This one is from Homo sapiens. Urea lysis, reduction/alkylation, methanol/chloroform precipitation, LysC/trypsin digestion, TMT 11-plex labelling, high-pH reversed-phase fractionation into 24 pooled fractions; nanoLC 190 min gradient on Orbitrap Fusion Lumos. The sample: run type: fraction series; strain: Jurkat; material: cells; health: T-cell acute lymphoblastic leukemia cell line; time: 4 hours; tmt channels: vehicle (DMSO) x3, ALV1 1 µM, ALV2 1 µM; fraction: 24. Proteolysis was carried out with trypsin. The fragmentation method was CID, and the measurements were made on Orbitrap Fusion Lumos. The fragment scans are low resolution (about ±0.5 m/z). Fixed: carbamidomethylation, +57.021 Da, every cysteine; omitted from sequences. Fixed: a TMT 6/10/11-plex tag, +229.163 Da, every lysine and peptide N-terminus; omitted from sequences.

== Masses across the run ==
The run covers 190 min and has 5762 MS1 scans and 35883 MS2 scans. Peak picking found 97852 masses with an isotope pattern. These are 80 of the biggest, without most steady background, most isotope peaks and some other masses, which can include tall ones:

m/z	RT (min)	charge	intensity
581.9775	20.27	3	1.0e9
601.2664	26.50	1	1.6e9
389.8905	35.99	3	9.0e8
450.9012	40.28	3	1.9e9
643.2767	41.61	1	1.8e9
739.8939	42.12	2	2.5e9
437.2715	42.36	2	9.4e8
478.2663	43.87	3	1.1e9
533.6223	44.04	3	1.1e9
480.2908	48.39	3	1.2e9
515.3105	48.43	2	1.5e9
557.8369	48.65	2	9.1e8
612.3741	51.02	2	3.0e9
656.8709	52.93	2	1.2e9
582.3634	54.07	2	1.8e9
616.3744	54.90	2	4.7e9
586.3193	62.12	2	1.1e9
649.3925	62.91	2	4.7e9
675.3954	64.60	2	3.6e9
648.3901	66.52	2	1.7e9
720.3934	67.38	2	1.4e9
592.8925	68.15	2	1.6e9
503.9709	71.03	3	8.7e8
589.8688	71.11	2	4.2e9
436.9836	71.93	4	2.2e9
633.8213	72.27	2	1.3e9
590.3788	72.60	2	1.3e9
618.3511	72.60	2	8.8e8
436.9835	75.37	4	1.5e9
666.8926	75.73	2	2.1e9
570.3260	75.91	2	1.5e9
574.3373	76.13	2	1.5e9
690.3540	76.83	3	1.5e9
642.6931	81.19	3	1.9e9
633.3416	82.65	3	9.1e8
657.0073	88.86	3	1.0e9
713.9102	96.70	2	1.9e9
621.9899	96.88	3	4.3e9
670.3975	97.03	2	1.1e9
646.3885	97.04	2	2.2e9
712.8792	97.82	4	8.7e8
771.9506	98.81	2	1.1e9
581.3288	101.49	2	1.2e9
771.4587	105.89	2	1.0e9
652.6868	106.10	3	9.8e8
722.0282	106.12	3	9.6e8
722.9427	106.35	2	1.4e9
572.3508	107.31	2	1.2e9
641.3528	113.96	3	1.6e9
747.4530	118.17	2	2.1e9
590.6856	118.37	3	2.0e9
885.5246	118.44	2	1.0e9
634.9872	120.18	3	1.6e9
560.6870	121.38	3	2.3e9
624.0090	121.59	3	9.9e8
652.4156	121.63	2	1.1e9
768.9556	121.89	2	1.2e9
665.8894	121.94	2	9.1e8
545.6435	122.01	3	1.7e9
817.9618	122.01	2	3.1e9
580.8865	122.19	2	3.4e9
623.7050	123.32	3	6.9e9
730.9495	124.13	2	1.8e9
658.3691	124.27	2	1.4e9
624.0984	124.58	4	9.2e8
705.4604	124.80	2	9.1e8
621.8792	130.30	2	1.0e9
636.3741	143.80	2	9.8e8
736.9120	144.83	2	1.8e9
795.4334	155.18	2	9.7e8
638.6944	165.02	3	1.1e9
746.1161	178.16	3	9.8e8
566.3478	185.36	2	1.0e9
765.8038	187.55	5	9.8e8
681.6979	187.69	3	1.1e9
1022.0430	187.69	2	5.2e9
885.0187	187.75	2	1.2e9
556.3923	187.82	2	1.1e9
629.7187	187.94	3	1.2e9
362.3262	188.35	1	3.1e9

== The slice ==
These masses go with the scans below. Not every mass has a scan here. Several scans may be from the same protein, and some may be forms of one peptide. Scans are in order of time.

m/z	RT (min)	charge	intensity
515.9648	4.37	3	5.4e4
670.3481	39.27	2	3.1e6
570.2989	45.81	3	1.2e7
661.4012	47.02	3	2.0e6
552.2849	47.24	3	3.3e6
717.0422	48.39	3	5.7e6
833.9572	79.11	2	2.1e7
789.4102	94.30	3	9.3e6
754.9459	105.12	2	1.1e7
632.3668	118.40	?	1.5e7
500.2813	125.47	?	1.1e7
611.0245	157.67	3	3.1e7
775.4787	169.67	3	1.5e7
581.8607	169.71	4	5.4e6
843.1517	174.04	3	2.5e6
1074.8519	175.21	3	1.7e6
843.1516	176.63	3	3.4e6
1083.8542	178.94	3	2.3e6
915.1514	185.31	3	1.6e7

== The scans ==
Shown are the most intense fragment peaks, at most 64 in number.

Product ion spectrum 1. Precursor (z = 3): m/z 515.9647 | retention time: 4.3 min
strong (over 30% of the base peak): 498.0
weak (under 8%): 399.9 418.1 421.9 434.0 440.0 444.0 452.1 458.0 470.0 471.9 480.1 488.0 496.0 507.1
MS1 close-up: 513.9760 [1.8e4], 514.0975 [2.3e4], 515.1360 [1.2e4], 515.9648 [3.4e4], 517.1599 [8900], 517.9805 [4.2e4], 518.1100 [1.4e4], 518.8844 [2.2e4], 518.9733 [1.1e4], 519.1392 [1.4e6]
Candidate peptides: unknown

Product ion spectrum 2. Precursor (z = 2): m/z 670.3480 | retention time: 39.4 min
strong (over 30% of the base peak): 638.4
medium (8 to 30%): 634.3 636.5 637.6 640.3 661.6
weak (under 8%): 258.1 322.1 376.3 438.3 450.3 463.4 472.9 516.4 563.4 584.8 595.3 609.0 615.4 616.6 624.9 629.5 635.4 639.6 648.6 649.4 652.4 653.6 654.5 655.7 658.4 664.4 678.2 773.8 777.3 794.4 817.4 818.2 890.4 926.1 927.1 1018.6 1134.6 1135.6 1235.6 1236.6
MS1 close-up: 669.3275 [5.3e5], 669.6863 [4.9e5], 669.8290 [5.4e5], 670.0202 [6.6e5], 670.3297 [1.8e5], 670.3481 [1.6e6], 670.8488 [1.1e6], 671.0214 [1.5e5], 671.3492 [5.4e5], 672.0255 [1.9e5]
Candidate peptides:
1) GYLPGTAEM[Oxidation]R	probable, 90%
From: BBSome complex member BBS2 (BBS2, Q9BXC9)
Fragment matches: 661.6 precursor-H2O^2+, 1018.6 b8, 563.4 b3

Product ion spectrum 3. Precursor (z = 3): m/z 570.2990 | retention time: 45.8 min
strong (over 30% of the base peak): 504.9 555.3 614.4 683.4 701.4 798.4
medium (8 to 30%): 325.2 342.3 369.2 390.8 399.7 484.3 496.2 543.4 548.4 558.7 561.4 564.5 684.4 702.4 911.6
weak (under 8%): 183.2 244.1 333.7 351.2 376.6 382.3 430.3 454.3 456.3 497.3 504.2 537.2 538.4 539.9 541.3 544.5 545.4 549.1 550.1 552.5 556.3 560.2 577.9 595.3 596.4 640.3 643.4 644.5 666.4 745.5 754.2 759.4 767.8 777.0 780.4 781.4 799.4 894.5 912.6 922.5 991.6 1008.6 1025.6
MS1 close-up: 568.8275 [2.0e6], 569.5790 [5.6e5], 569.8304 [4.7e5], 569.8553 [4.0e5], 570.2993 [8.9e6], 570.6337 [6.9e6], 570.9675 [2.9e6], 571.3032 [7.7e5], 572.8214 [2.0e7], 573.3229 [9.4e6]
Candidate peptides:
1) AELASPLNEADGHR	confident, 99%
From: BBSome complex member BBS2 (BBS2, Q9BXC9)
Fragment matches: 701.4 b5, 504.9 y9^2+, 798.4 y7, 614.4 b4, 683.4 b5-H2O, 555.3 y5, 911.6 b7, 684.4 y6, 564.5 precursor-H2O^3+, 484.3 y4, 369.2 y3, 399.7 y7^2+, 548.4 y10^2+, 543.4 b3, 702.4 b5 isotope, 577.9 b9^2+, 799.4 y7 isotope, 430.3 b2, 640.3 y12^2+, 544.5 b3 isotope, 596.4 b4-H2O, 912.6 b7 isotope, 1025.6 b8, 666.4 y6-H2O, 556.3 y5 isotope

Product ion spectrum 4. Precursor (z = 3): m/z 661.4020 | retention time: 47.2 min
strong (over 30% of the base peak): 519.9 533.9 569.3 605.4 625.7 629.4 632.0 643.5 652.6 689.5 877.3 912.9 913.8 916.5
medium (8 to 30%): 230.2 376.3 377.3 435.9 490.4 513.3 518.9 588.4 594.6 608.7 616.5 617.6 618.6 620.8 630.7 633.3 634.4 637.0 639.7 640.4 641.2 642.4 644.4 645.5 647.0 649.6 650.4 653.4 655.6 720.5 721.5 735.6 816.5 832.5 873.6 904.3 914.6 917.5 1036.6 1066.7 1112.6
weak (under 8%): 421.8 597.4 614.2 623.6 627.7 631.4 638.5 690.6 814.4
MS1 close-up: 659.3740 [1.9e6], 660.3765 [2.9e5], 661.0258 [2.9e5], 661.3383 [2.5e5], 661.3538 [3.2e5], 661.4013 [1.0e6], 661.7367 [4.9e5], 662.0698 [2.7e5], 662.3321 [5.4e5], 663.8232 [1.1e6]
Candidate peptides:
1) PGEKPVPVDQTK	confident, 99%
From: Mediator of RNA polymerase II transcription subunit 6 (MED6, O75586)
Fragment matches: 533.9 b6^2+ or y10^3+, 689.5 b9^2+, 916.5 y6, 605.4 y3, 632.0 b8^2+, 376.3 y1, 435.9 b4^2+, 735.6 y9^2+, 720.5 y4, 1112.6 y8, 513.3 b3, 588.4 y3-NH3, 1066.7 b6, 655.6 precursor-H2O^3+, 917.5 y6 isotope, 721.5 y4 isotope

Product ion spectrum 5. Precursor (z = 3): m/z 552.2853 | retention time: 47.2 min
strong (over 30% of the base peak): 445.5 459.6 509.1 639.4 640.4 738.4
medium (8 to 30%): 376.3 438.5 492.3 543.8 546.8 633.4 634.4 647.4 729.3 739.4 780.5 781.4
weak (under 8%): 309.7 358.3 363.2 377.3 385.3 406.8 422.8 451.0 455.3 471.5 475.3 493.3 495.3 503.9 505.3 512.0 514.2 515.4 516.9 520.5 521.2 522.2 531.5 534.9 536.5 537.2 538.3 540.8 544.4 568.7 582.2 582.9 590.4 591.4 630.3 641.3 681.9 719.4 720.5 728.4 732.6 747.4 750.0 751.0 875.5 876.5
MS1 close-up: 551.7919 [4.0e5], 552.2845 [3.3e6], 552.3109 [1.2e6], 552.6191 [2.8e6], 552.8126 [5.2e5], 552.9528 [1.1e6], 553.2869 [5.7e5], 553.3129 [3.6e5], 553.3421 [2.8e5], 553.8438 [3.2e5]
Candidate peptides:
1) SSTQFHVFESTR	confident, 99%
From: BBSome complex member BBS2 (BBS2, Q9BXC9)
Fragment matches: 459.6 b6^2+, 639.4 y5, 509.1 b7^2+, 738.4 y6, 780.5 b5, 438.5 y7^2+, 633.4 b4, 376.3 a2, 634.4 b4 isotope, 492.3 y4, 363.2 y3, 875.5 y7, 475.3 y4-NH3, 505.3 b3, 493.3 y4 isotope

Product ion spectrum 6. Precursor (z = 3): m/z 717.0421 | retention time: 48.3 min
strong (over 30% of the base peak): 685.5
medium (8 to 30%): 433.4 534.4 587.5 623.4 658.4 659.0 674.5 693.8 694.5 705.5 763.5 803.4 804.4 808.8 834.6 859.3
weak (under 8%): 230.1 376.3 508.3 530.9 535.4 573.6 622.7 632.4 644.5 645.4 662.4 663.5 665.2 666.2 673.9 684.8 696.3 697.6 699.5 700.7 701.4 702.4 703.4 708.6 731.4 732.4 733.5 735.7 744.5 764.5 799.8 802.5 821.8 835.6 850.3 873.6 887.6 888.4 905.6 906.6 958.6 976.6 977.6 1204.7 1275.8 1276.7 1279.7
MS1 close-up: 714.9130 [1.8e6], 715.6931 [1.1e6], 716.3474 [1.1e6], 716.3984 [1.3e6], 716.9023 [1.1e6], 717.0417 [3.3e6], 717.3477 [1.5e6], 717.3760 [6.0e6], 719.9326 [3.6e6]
Candidate peptides:
1) YDGTHPCLAAATQTGK	confident, 99%
From: BBSome complex member BBS2 (BBS2, Q9BXC9)
Fragment matches: 803.4 b5, 693.8 b11^2+, 808.8 b13^2+, 763.5 y5, 534.4 y3, 587.5 b8^2+, 658.4 b10^2+, 859.3 b14^2+, 433.4 y2, 834.6 y6, 662.4 y4, 764.5 y5 isotope, 622.7 b9^2+, 673.9 y11^2+, 905.6 y7, 530.9 b7^2+, 744.5 b12^2+, 835.6 y6 isotope, 535.4 y3 isotope, 376.3 y1, 663.5 y4 isotope, 508.3 b2, 906.6 y7 isotope, 958.6 y8-H2O, 976.6 y8

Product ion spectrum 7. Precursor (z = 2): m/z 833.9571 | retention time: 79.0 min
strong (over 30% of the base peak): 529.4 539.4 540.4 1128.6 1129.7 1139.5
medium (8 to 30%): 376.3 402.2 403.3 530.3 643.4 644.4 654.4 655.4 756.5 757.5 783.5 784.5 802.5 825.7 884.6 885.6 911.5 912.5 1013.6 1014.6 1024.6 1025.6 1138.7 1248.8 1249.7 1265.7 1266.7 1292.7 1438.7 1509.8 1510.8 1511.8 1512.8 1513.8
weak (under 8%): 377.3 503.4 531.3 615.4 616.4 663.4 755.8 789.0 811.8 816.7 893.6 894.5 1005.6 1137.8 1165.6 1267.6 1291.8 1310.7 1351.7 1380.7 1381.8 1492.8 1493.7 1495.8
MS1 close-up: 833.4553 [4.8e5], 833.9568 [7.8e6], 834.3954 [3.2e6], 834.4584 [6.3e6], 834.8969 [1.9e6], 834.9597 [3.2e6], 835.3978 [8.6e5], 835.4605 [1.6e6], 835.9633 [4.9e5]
Candidate peptides:
1) GDQLLQEDYK	confident, 99%
From: Flap endonuclease GEN homolog 1 (GEN1, Q17RS7)
Fragment matches: 539.4 y2, 1128.6 b8, 402.2 b2, 756.5 b5, 643.4 b4, 530.3 b3, 1024.6 y6, 654.4 y3, 911.5 y5, 783.5 y4, 376.3 y1, 884.6 b6, 403.3 b2 isotope, 1013.6 b7, 1248.8 y8-NH3, 1265.7 y8, 531.3 b3 isotope, 615.4 a4, 894.5 y5-NH3, 1380.7 y9, 1137.8 y7, 893.6 y5-H2O, 377.3 y1 isotope, 1291.8 b9, 1381.8 y9 isotope

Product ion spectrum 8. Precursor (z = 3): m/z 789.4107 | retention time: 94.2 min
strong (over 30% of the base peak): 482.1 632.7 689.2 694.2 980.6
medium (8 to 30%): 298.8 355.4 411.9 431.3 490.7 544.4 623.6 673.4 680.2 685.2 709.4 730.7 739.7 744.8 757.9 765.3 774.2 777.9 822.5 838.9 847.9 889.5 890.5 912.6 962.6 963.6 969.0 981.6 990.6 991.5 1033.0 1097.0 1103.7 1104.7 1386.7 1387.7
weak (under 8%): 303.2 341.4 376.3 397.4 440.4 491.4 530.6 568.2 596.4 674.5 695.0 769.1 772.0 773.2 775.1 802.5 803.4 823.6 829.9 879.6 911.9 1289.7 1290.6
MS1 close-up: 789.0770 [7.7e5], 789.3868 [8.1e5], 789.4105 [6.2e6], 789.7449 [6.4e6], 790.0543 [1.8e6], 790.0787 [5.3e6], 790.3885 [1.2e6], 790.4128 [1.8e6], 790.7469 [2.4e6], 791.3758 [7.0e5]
Candidate peptides:
1) DHNLLGTPGEITSEELQQR	confident, 99%
From: E3 ubiquitin-protein ligase RNF6 (RNF6, Q9Y252)
Fragment matches: 694.2 y12^2+, 689.2 b11^2+, 632.7 b10^2+, 482.1 b7-H2O^2+, 980.6 b7, 969.0 b16^2+, 990.6 y8, 981.6 b7 isotope, 739.7 b12^2+, 1033.0 b17^2+, 991.5 y8 isotope, 889.5 y7, 355.4 b4^2+, 1386.7 y12, 1097.0 b18^2+, 962.6 b7-H2O, 847.9 b14^2+, 1103.7 y9, 431.3 y3, 298.8 b3^2+, 890.5 y7 isotope, 822.5 b5, 544.4 y4, 1104.7 y9 isotope, 673.4 y5, 411.9 b5^2+, 744.8 y13^2+, 709.4 b4, 802.5 y6, 773.2 y14^2+, 440.4 b6^2+, 823.6 b5 isotope, 674.5 y5 isotope, 911.9 b15^2+, 1289.7 y11, 303.2 y2, 1290.6 y11 isotope, 803.4 y6 isotope, 568.2 b9^2+, 879.6 b6, 596.4 b3

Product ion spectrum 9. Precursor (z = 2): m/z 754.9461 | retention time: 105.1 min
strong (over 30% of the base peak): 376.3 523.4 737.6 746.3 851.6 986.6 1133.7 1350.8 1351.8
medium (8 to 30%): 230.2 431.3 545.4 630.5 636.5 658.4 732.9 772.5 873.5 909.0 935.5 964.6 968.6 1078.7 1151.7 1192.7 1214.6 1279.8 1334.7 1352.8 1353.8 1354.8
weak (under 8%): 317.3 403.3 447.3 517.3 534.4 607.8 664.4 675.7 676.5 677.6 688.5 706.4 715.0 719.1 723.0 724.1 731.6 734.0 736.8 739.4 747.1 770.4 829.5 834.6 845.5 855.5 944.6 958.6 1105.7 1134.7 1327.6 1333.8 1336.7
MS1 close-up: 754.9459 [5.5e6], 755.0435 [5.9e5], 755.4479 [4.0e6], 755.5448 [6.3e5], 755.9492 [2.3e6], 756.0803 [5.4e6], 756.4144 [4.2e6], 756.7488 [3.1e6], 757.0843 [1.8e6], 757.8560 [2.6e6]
Candidate peptides:
1) SNNINTLFK	confident, 99%
From: BBSome complex member BBS2 (BBS2, Q9BXC9)
Fragment matches: 746.3 precursor-H2O^2+, 851.6 y5, 523.4 y2, 376.3 y1, 737.6 y4, 1133.7 b8, 986.6 b7, 545.4 b3, 658.4 b4, 873.5 b6, 636.5 y3, 772.5 b5, 964.6 y6, 630.5 a4, 1192.7 y8, 1078.7 y7, 431.3 b2, 968.6 b7-H2O, 317.3 b1, 517.3 a3, 834.6 y5-NH3, 958.6 a7, 1105.7 a8, 845.5 a6, 403.3 a2, 855.5 b6-H2O, 1134.7 b8 isotope

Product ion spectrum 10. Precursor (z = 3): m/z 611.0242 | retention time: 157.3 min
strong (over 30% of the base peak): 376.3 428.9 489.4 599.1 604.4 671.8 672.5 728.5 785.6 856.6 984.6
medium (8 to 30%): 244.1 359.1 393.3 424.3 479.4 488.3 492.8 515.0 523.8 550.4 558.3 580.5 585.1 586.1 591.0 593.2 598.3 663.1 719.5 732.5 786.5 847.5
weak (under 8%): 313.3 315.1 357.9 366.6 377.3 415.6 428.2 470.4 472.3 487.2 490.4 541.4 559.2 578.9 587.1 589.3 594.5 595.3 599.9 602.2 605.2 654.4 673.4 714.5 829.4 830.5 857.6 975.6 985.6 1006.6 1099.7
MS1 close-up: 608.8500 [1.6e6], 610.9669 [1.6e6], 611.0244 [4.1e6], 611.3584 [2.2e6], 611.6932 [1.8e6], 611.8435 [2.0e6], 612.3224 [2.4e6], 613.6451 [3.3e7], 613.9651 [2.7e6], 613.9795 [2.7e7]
Candidate peptides:
1) LESILAQDQDLK	confident, 99%
From: Probable ATP-dependent RNA helicase DDX10 (DDX10, Q13206)
Fragment matches: 376.3 y1, 785.6 b5, 489.4 y2, 728.5 b11^2+, 671.8 b10^2+, 604.4 y3, 672.5 b4, 856.6 b6, 428.9 b6^2+, 984.6 b7, 523.8 y7^2+, 488.3 y6^2+, 732.5 y4, 847.5 y5, 479.4 y6-H2O^2+, 393.3 b5^2+, 424.3 y5^2+, 550.4 b8^2+, 663.1 b10-H2O^2+, 580.5 y8^2+, 786.5 b5 isotope, 515.0 y7-H2O^2+, 492.8 b7^2+, 719.5 b11-H2O^2+, 857.6 b6 isotope, 1099.7 b8, 605.2 y3 isotope, 472.3 b2, 490.4 y2 isotope, 830.5 y5-NH3, 654.4 b4-H2O, 975.6 y6, 714.5 y4-H2O, 377.3 y1 isotope, 985.6 b7 isotope, 673.4 b4 isotope, 829.4 y5-H2O

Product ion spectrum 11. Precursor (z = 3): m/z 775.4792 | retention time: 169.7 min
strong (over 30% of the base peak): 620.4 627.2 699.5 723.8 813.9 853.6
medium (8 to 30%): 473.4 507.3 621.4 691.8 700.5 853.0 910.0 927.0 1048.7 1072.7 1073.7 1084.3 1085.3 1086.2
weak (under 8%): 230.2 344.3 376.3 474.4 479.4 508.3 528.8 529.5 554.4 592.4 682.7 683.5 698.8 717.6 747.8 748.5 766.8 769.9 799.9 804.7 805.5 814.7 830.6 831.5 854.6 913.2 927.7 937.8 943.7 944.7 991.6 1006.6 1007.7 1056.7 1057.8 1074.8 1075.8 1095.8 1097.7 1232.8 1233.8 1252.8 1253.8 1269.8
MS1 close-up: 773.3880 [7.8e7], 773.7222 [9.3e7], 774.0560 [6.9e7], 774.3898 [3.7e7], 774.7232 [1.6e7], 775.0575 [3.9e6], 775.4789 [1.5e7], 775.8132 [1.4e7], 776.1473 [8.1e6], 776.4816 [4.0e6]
Candidate peptides:
1) NYLPLLEPVKPEPK	confident, 99%
From: RNA-binding protein 27 (RBM27, Q9P2N5)
Fragment matches: 627.2 y7^2+, 813.9 b10^2+, 699.5 y4, 620.4 b3, 473.4 y2, 1072.7 b7, 927.0 b12^2+, 507.3 b2, 700.5 y4 isotope, 621.4 b3 isotope, 853.0 y11^2+ or b11-H2O^2+, 691.8 y8^2+, 910.0 y12^2+, 830.6 b5, 474.4 y2 isotope, 1252.8 y7, 943.7 b6, 344.3 b1, 508.3 b2 isotope, 479.4 a2, 1056.7 y5, 831.5 b5 isotope, 592.4 a3, 1057.8 y5 isotope, 376.3 y1

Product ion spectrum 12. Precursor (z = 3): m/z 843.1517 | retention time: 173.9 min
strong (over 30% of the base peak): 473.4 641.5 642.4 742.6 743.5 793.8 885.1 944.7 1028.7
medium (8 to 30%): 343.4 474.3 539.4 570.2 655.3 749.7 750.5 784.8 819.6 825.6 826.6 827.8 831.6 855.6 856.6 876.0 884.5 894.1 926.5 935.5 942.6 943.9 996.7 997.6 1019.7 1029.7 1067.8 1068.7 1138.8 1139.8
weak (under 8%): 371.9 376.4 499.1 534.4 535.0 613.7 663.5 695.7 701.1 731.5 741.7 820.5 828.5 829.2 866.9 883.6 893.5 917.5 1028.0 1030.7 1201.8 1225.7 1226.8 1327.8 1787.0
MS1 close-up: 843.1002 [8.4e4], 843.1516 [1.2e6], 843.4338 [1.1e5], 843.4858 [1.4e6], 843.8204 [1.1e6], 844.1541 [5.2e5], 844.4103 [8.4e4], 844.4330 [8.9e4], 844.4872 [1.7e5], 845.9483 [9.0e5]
Candidate peptides:
1) LPVSSLGLAASTN[Deamidated]GSSITPAPK	likely, 75%
2) anything else	unlikely, 25%
From: AT-rich interactive domain-containing protein 3A (ARID3A, Q99856), if the peptide is right
Fragment matches: 641.5 y4, 742.6 y5, 473.4 y2, 743.5 y5 isotope, 642.4 y4 isotope, 793.8 b15^2+, 1138.8 b10, 1139.8 b10 isotope, 884.5 b17-H2O^2+, 570.2 b10^2+, 996.7 b8, 1067.8 b9, 655.3 b12-H2O^2+, 855.6 y6, 997.6 b8 isotope, 942.6 y7, 474.3 y2 isotope, 343.4 b1, 539.4 b3, 856.6 y6 isotope, 1029.7 y8, 784.8 b15-H2O^2+, 534.4 b9^2+, 499.1 b8^2+, 1225.7 b11, 371.9 y5^2+, 613.7 b11^2+, 883.6 b7, 695.7 y12^2+, 376.4 y1, 1028.0 b20^2+, 893.5 b17^2+, 1030.7 y8 isotope, 1201.8 y10

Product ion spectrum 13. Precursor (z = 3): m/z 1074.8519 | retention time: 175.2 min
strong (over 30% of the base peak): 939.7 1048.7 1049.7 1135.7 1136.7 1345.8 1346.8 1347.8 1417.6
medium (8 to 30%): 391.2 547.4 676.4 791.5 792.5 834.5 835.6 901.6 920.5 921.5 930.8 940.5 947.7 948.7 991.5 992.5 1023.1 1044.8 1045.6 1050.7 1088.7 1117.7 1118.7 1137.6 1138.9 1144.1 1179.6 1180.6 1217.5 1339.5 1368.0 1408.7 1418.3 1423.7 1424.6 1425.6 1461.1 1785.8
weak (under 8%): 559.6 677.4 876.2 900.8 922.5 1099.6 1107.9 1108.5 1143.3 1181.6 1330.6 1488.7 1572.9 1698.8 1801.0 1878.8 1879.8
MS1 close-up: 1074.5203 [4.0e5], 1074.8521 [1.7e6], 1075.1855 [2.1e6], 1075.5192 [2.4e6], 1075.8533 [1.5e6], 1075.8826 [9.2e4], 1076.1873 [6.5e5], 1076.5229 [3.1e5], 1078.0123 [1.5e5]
Candidate peptides:
1) VLDNYLTSPLPEEVDETSAEDEGVSQ[Deamidated]R	probable, 90%
From: Chloride intracellular channel protein 1 (CLIC1, O00299)
Fragment matches: 1345.8 b10, 939.7 y17^2+, 1135.7 b8, 1136.7 b8 isotope, 1048.7 b7, 391.2 y3, 920.5 y8, 791.5 y7, 947.7 b6, 547.4 y5, 1044.8 y19^2+, 921.5 y8 isotope, 991.5 y9, 834.5 b5, 676.4 y6, 1117.7 b8-H2O, 1179.6 y11, 835.6 b5 isotope, 1423.7 y13, 900.8 b14^2+, 677.4 y6 isotope, 1143.3 b19-H2O^2+

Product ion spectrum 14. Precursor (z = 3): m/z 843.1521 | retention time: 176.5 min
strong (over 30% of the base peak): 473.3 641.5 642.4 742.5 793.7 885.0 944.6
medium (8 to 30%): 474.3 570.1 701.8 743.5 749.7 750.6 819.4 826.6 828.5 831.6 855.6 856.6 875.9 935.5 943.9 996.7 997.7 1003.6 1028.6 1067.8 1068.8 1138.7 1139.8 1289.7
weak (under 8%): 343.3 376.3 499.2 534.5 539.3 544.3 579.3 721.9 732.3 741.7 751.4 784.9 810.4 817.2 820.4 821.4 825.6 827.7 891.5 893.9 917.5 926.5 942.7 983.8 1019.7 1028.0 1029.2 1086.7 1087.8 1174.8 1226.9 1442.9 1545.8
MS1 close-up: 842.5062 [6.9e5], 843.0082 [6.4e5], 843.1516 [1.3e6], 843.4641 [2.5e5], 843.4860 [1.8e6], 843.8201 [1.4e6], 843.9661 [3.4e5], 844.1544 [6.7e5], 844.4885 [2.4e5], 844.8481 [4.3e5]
Candidate peptides:
1) LPVSSLGLAASTN[Deamidated]GSSITPAPK	likely, 80%
2) anything else	unlikely, 20%
From: AT-rich interactive domain-containing protein 3A (ARID3A, Q99856), if the peptide is right
Fragment matches: 641.5 y4, 742.5 y5, 642.4 y4 isotope, 473.3 y2, 793.7 b15^2+, 743.5 y5 isotope, 943.9 b18^2+, 1138.7 b10, 1067.8 b9 or b21-H2O^2+, 855.6 y6, 935.5 b18-H2O^2+ or b18-NH3^2+, 996.7 b8, 570.1 b10^2+, 474.3 y2 isotope, 826.6 b6, 856.6 y6 isotope, 343.3 b1, 942.7 y7, 539.3 b3, 544.3 y3, 1086.7 y9, 376.3 y1, 1442.9 y13-H2O

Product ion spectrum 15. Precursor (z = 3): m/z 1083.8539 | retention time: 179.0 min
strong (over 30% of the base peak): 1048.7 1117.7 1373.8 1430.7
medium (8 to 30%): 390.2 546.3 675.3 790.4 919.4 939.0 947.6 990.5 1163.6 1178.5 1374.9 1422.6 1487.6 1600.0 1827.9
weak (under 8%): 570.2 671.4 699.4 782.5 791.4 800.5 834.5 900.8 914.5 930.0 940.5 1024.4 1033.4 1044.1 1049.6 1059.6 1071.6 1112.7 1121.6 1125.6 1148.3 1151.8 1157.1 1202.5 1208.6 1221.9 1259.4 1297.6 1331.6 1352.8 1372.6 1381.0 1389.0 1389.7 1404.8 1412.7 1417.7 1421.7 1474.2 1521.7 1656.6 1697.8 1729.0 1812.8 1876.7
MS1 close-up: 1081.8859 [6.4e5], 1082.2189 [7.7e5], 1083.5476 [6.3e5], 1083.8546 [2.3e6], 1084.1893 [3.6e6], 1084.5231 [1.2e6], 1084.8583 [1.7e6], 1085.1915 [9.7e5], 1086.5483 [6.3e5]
Compared with scan 13, this peptide measures about 27.01 Da heavier. Recurring here: scan 13's b5, b6 and b7. Shifted by that mass, divided by the ion's charge: scan 13's b14^2+ to 914.5.
Candidate peptides:
1) VLDNYLTS[Formyl]PLPEEVDETSAEDEGVSQR	likely, 75%
2) VLDNYLT[Formyl]SPLPEEVDETSAEDEGVSQR	unlikely, 10%
From: Chloride intracellular channel protein 1 (CLIC1, O00299)
Fragment matches (best match): 1373.8 b10, 1430.7 b24^2+, 1048.7 b7, 939.0 y17^2+, 790.4 y7, 390.2 y3, 919.4 y8, 947.6 b6, 990.5 y9, 1422.6 y13, 546.3 y5, 1178.5 y11, 1374.9 b10 isotope, 675.3 y6, 1600.0 b12, 1163.6 b8, 1827.9 b14, 834.5 b5, 1044.1 y19^2+, 1121.6 b18-H2O^2+, 1157.1 b19-H2O^2+, 1421.7 b24-H2O^2+, 930.0 y17-H2O^2+, 1729.0 b13, 1208.6 y22^2+, 1474.2 b25^2+, 1352.8 b22^2+, 1049.6 b7 isotope, 914.5 b14^2+, 1521.7 y14, 1876.7 y17, 671.4 b4, 791.4 y7 isotope, 1404.8 y25^2+

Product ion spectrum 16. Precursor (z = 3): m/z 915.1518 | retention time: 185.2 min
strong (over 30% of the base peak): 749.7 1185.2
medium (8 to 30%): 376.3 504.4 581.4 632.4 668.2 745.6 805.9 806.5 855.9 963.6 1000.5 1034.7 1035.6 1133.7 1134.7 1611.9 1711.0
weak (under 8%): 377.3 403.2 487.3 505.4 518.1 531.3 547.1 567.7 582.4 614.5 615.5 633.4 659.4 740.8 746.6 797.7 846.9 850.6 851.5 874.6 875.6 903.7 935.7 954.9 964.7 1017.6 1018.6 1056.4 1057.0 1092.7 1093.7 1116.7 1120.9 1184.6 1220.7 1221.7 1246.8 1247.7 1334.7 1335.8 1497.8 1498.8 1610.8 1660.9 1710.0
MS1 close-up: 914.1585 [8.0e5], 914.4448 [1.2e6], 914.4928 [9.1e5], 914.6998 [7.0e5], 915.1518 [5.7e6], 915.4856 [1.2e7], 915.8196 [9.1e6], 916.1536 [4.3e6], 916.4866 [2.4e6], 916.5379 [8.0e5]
Candidate peptides:
1) YSTPATLEQNYIVCELQQK	confident, 99%
From: Probable ATP-dependent RNA helicase DDX10 (DDX10, Q13206)
Fragment matches: 749.7 b11^2+, 855.9 b13^2+, 1034.7 y6, 632.4 y3, 504.4 y2, 376.3 y1, 1133.7 y7, 1035.6 y6 isotope, 1134.7 y7 isotope, 581.4 b3, 805.9 b12^2+, 963.6 b7, 668.2 b10^2+, 745.6 y4, 1710.0 b13, 1092.7 b8, 1498.8 b11 isotope, 874.6 y5, 1497.8 b11, 1610.8 b12, 964.7 b7 isotope, 615.5 y3-NH3, 1246.8 y8, 633.4 y3 isotope, 746.6 y4 isotope, 1220.7 b9, 1017.6 y6-NH3, 850.6 b6, 1093.7 b8 isotope, 505.4 y2 isotope, 1221.7 b9 isotope, 1334.7 b10, 875.6 y5 isotope, 582.4 b3 isotope, 1184.6 b18^2+, 1116.7 y7-NH3, 377.3 y1 isotope, 1335.8 b10 isotope, 614.5 y3-H2O, 851.5 b6 isotope, 1018.6 y6-NH3 isotope

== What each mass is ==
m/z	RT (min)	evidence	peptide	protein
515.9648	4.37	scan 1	not assigned	-
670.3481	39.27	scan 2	GYLPGTAEM[Oxidation]R	BBS2
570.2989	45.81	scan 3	AELASPLNEADGHR	BBS2
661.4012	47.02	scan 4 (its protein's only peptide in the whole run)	PGEKPVPVDQTK	MED6 (rests on one peptide)
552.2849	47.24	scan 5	SSTQFHVFESTR	BBS2
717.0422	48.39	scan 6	YDGTHPCLAAATQTGK	BBS2
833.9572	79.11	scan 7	GDQLLQEDYK	GEN1
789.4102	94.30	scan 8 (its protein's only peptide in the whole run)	DHNLLGTPGEITSEELQQR	RNF6 (rests on one peptide)
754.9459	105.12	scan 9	SNNINTLFK	BBS2
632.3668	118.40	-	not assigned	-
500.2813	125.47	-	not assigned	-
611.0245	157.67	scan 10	LESILAQDQDLK	DDX10
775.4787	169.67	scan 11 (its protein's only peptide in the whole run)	NYLPLLEPVKPEPK	RBM27 (rests on one peptide)
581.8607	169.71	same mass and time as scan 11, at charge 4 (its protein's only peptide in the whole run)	NYLPLLEPVKPEPK	RBM27 (rests on one peptide)
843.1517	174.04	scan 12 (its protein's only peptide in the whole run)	LPVSSLGLAASTN[Deamidated]GSSITPAPK (uncertain)	ARID3A, if the peptide is right (rests on one peptide)
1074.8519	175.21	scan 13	VLDNYLTSPLPEEVDETSAEDEGVSQ[Deamidated]R	CLIC1
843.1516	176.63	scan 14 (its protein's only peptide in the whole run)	LPVSSLGLAASTN[Deamidated]GSSITPAPK (uncertain)	ARID3A, if the peptide is right (rests on one peptide)
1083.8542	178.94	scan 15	VLDNYLTS[Formyl]PLPEEVDETSAEDEGVSQR (site uncertain)	CLIC1
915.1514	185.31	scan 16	YSTPATLEQNYIVCELQQK	DDX10

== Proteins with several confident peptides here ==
- Scans 2, 3, 5, 6 and 9: 5 peptides of BBSome complex member BBS2 (BBS2, Q9BXC9). These scans cover residues 24-39, 316-325, 361-374, 465-476 and 704-712 of its 721 residues.
- Scans 10 and 16: 2 peptides of Probable ATP-dependent RNA helicase DDX10 (DDX10, Q13206). These scans cover residues 282-300 and 454-465 of its 875 residues.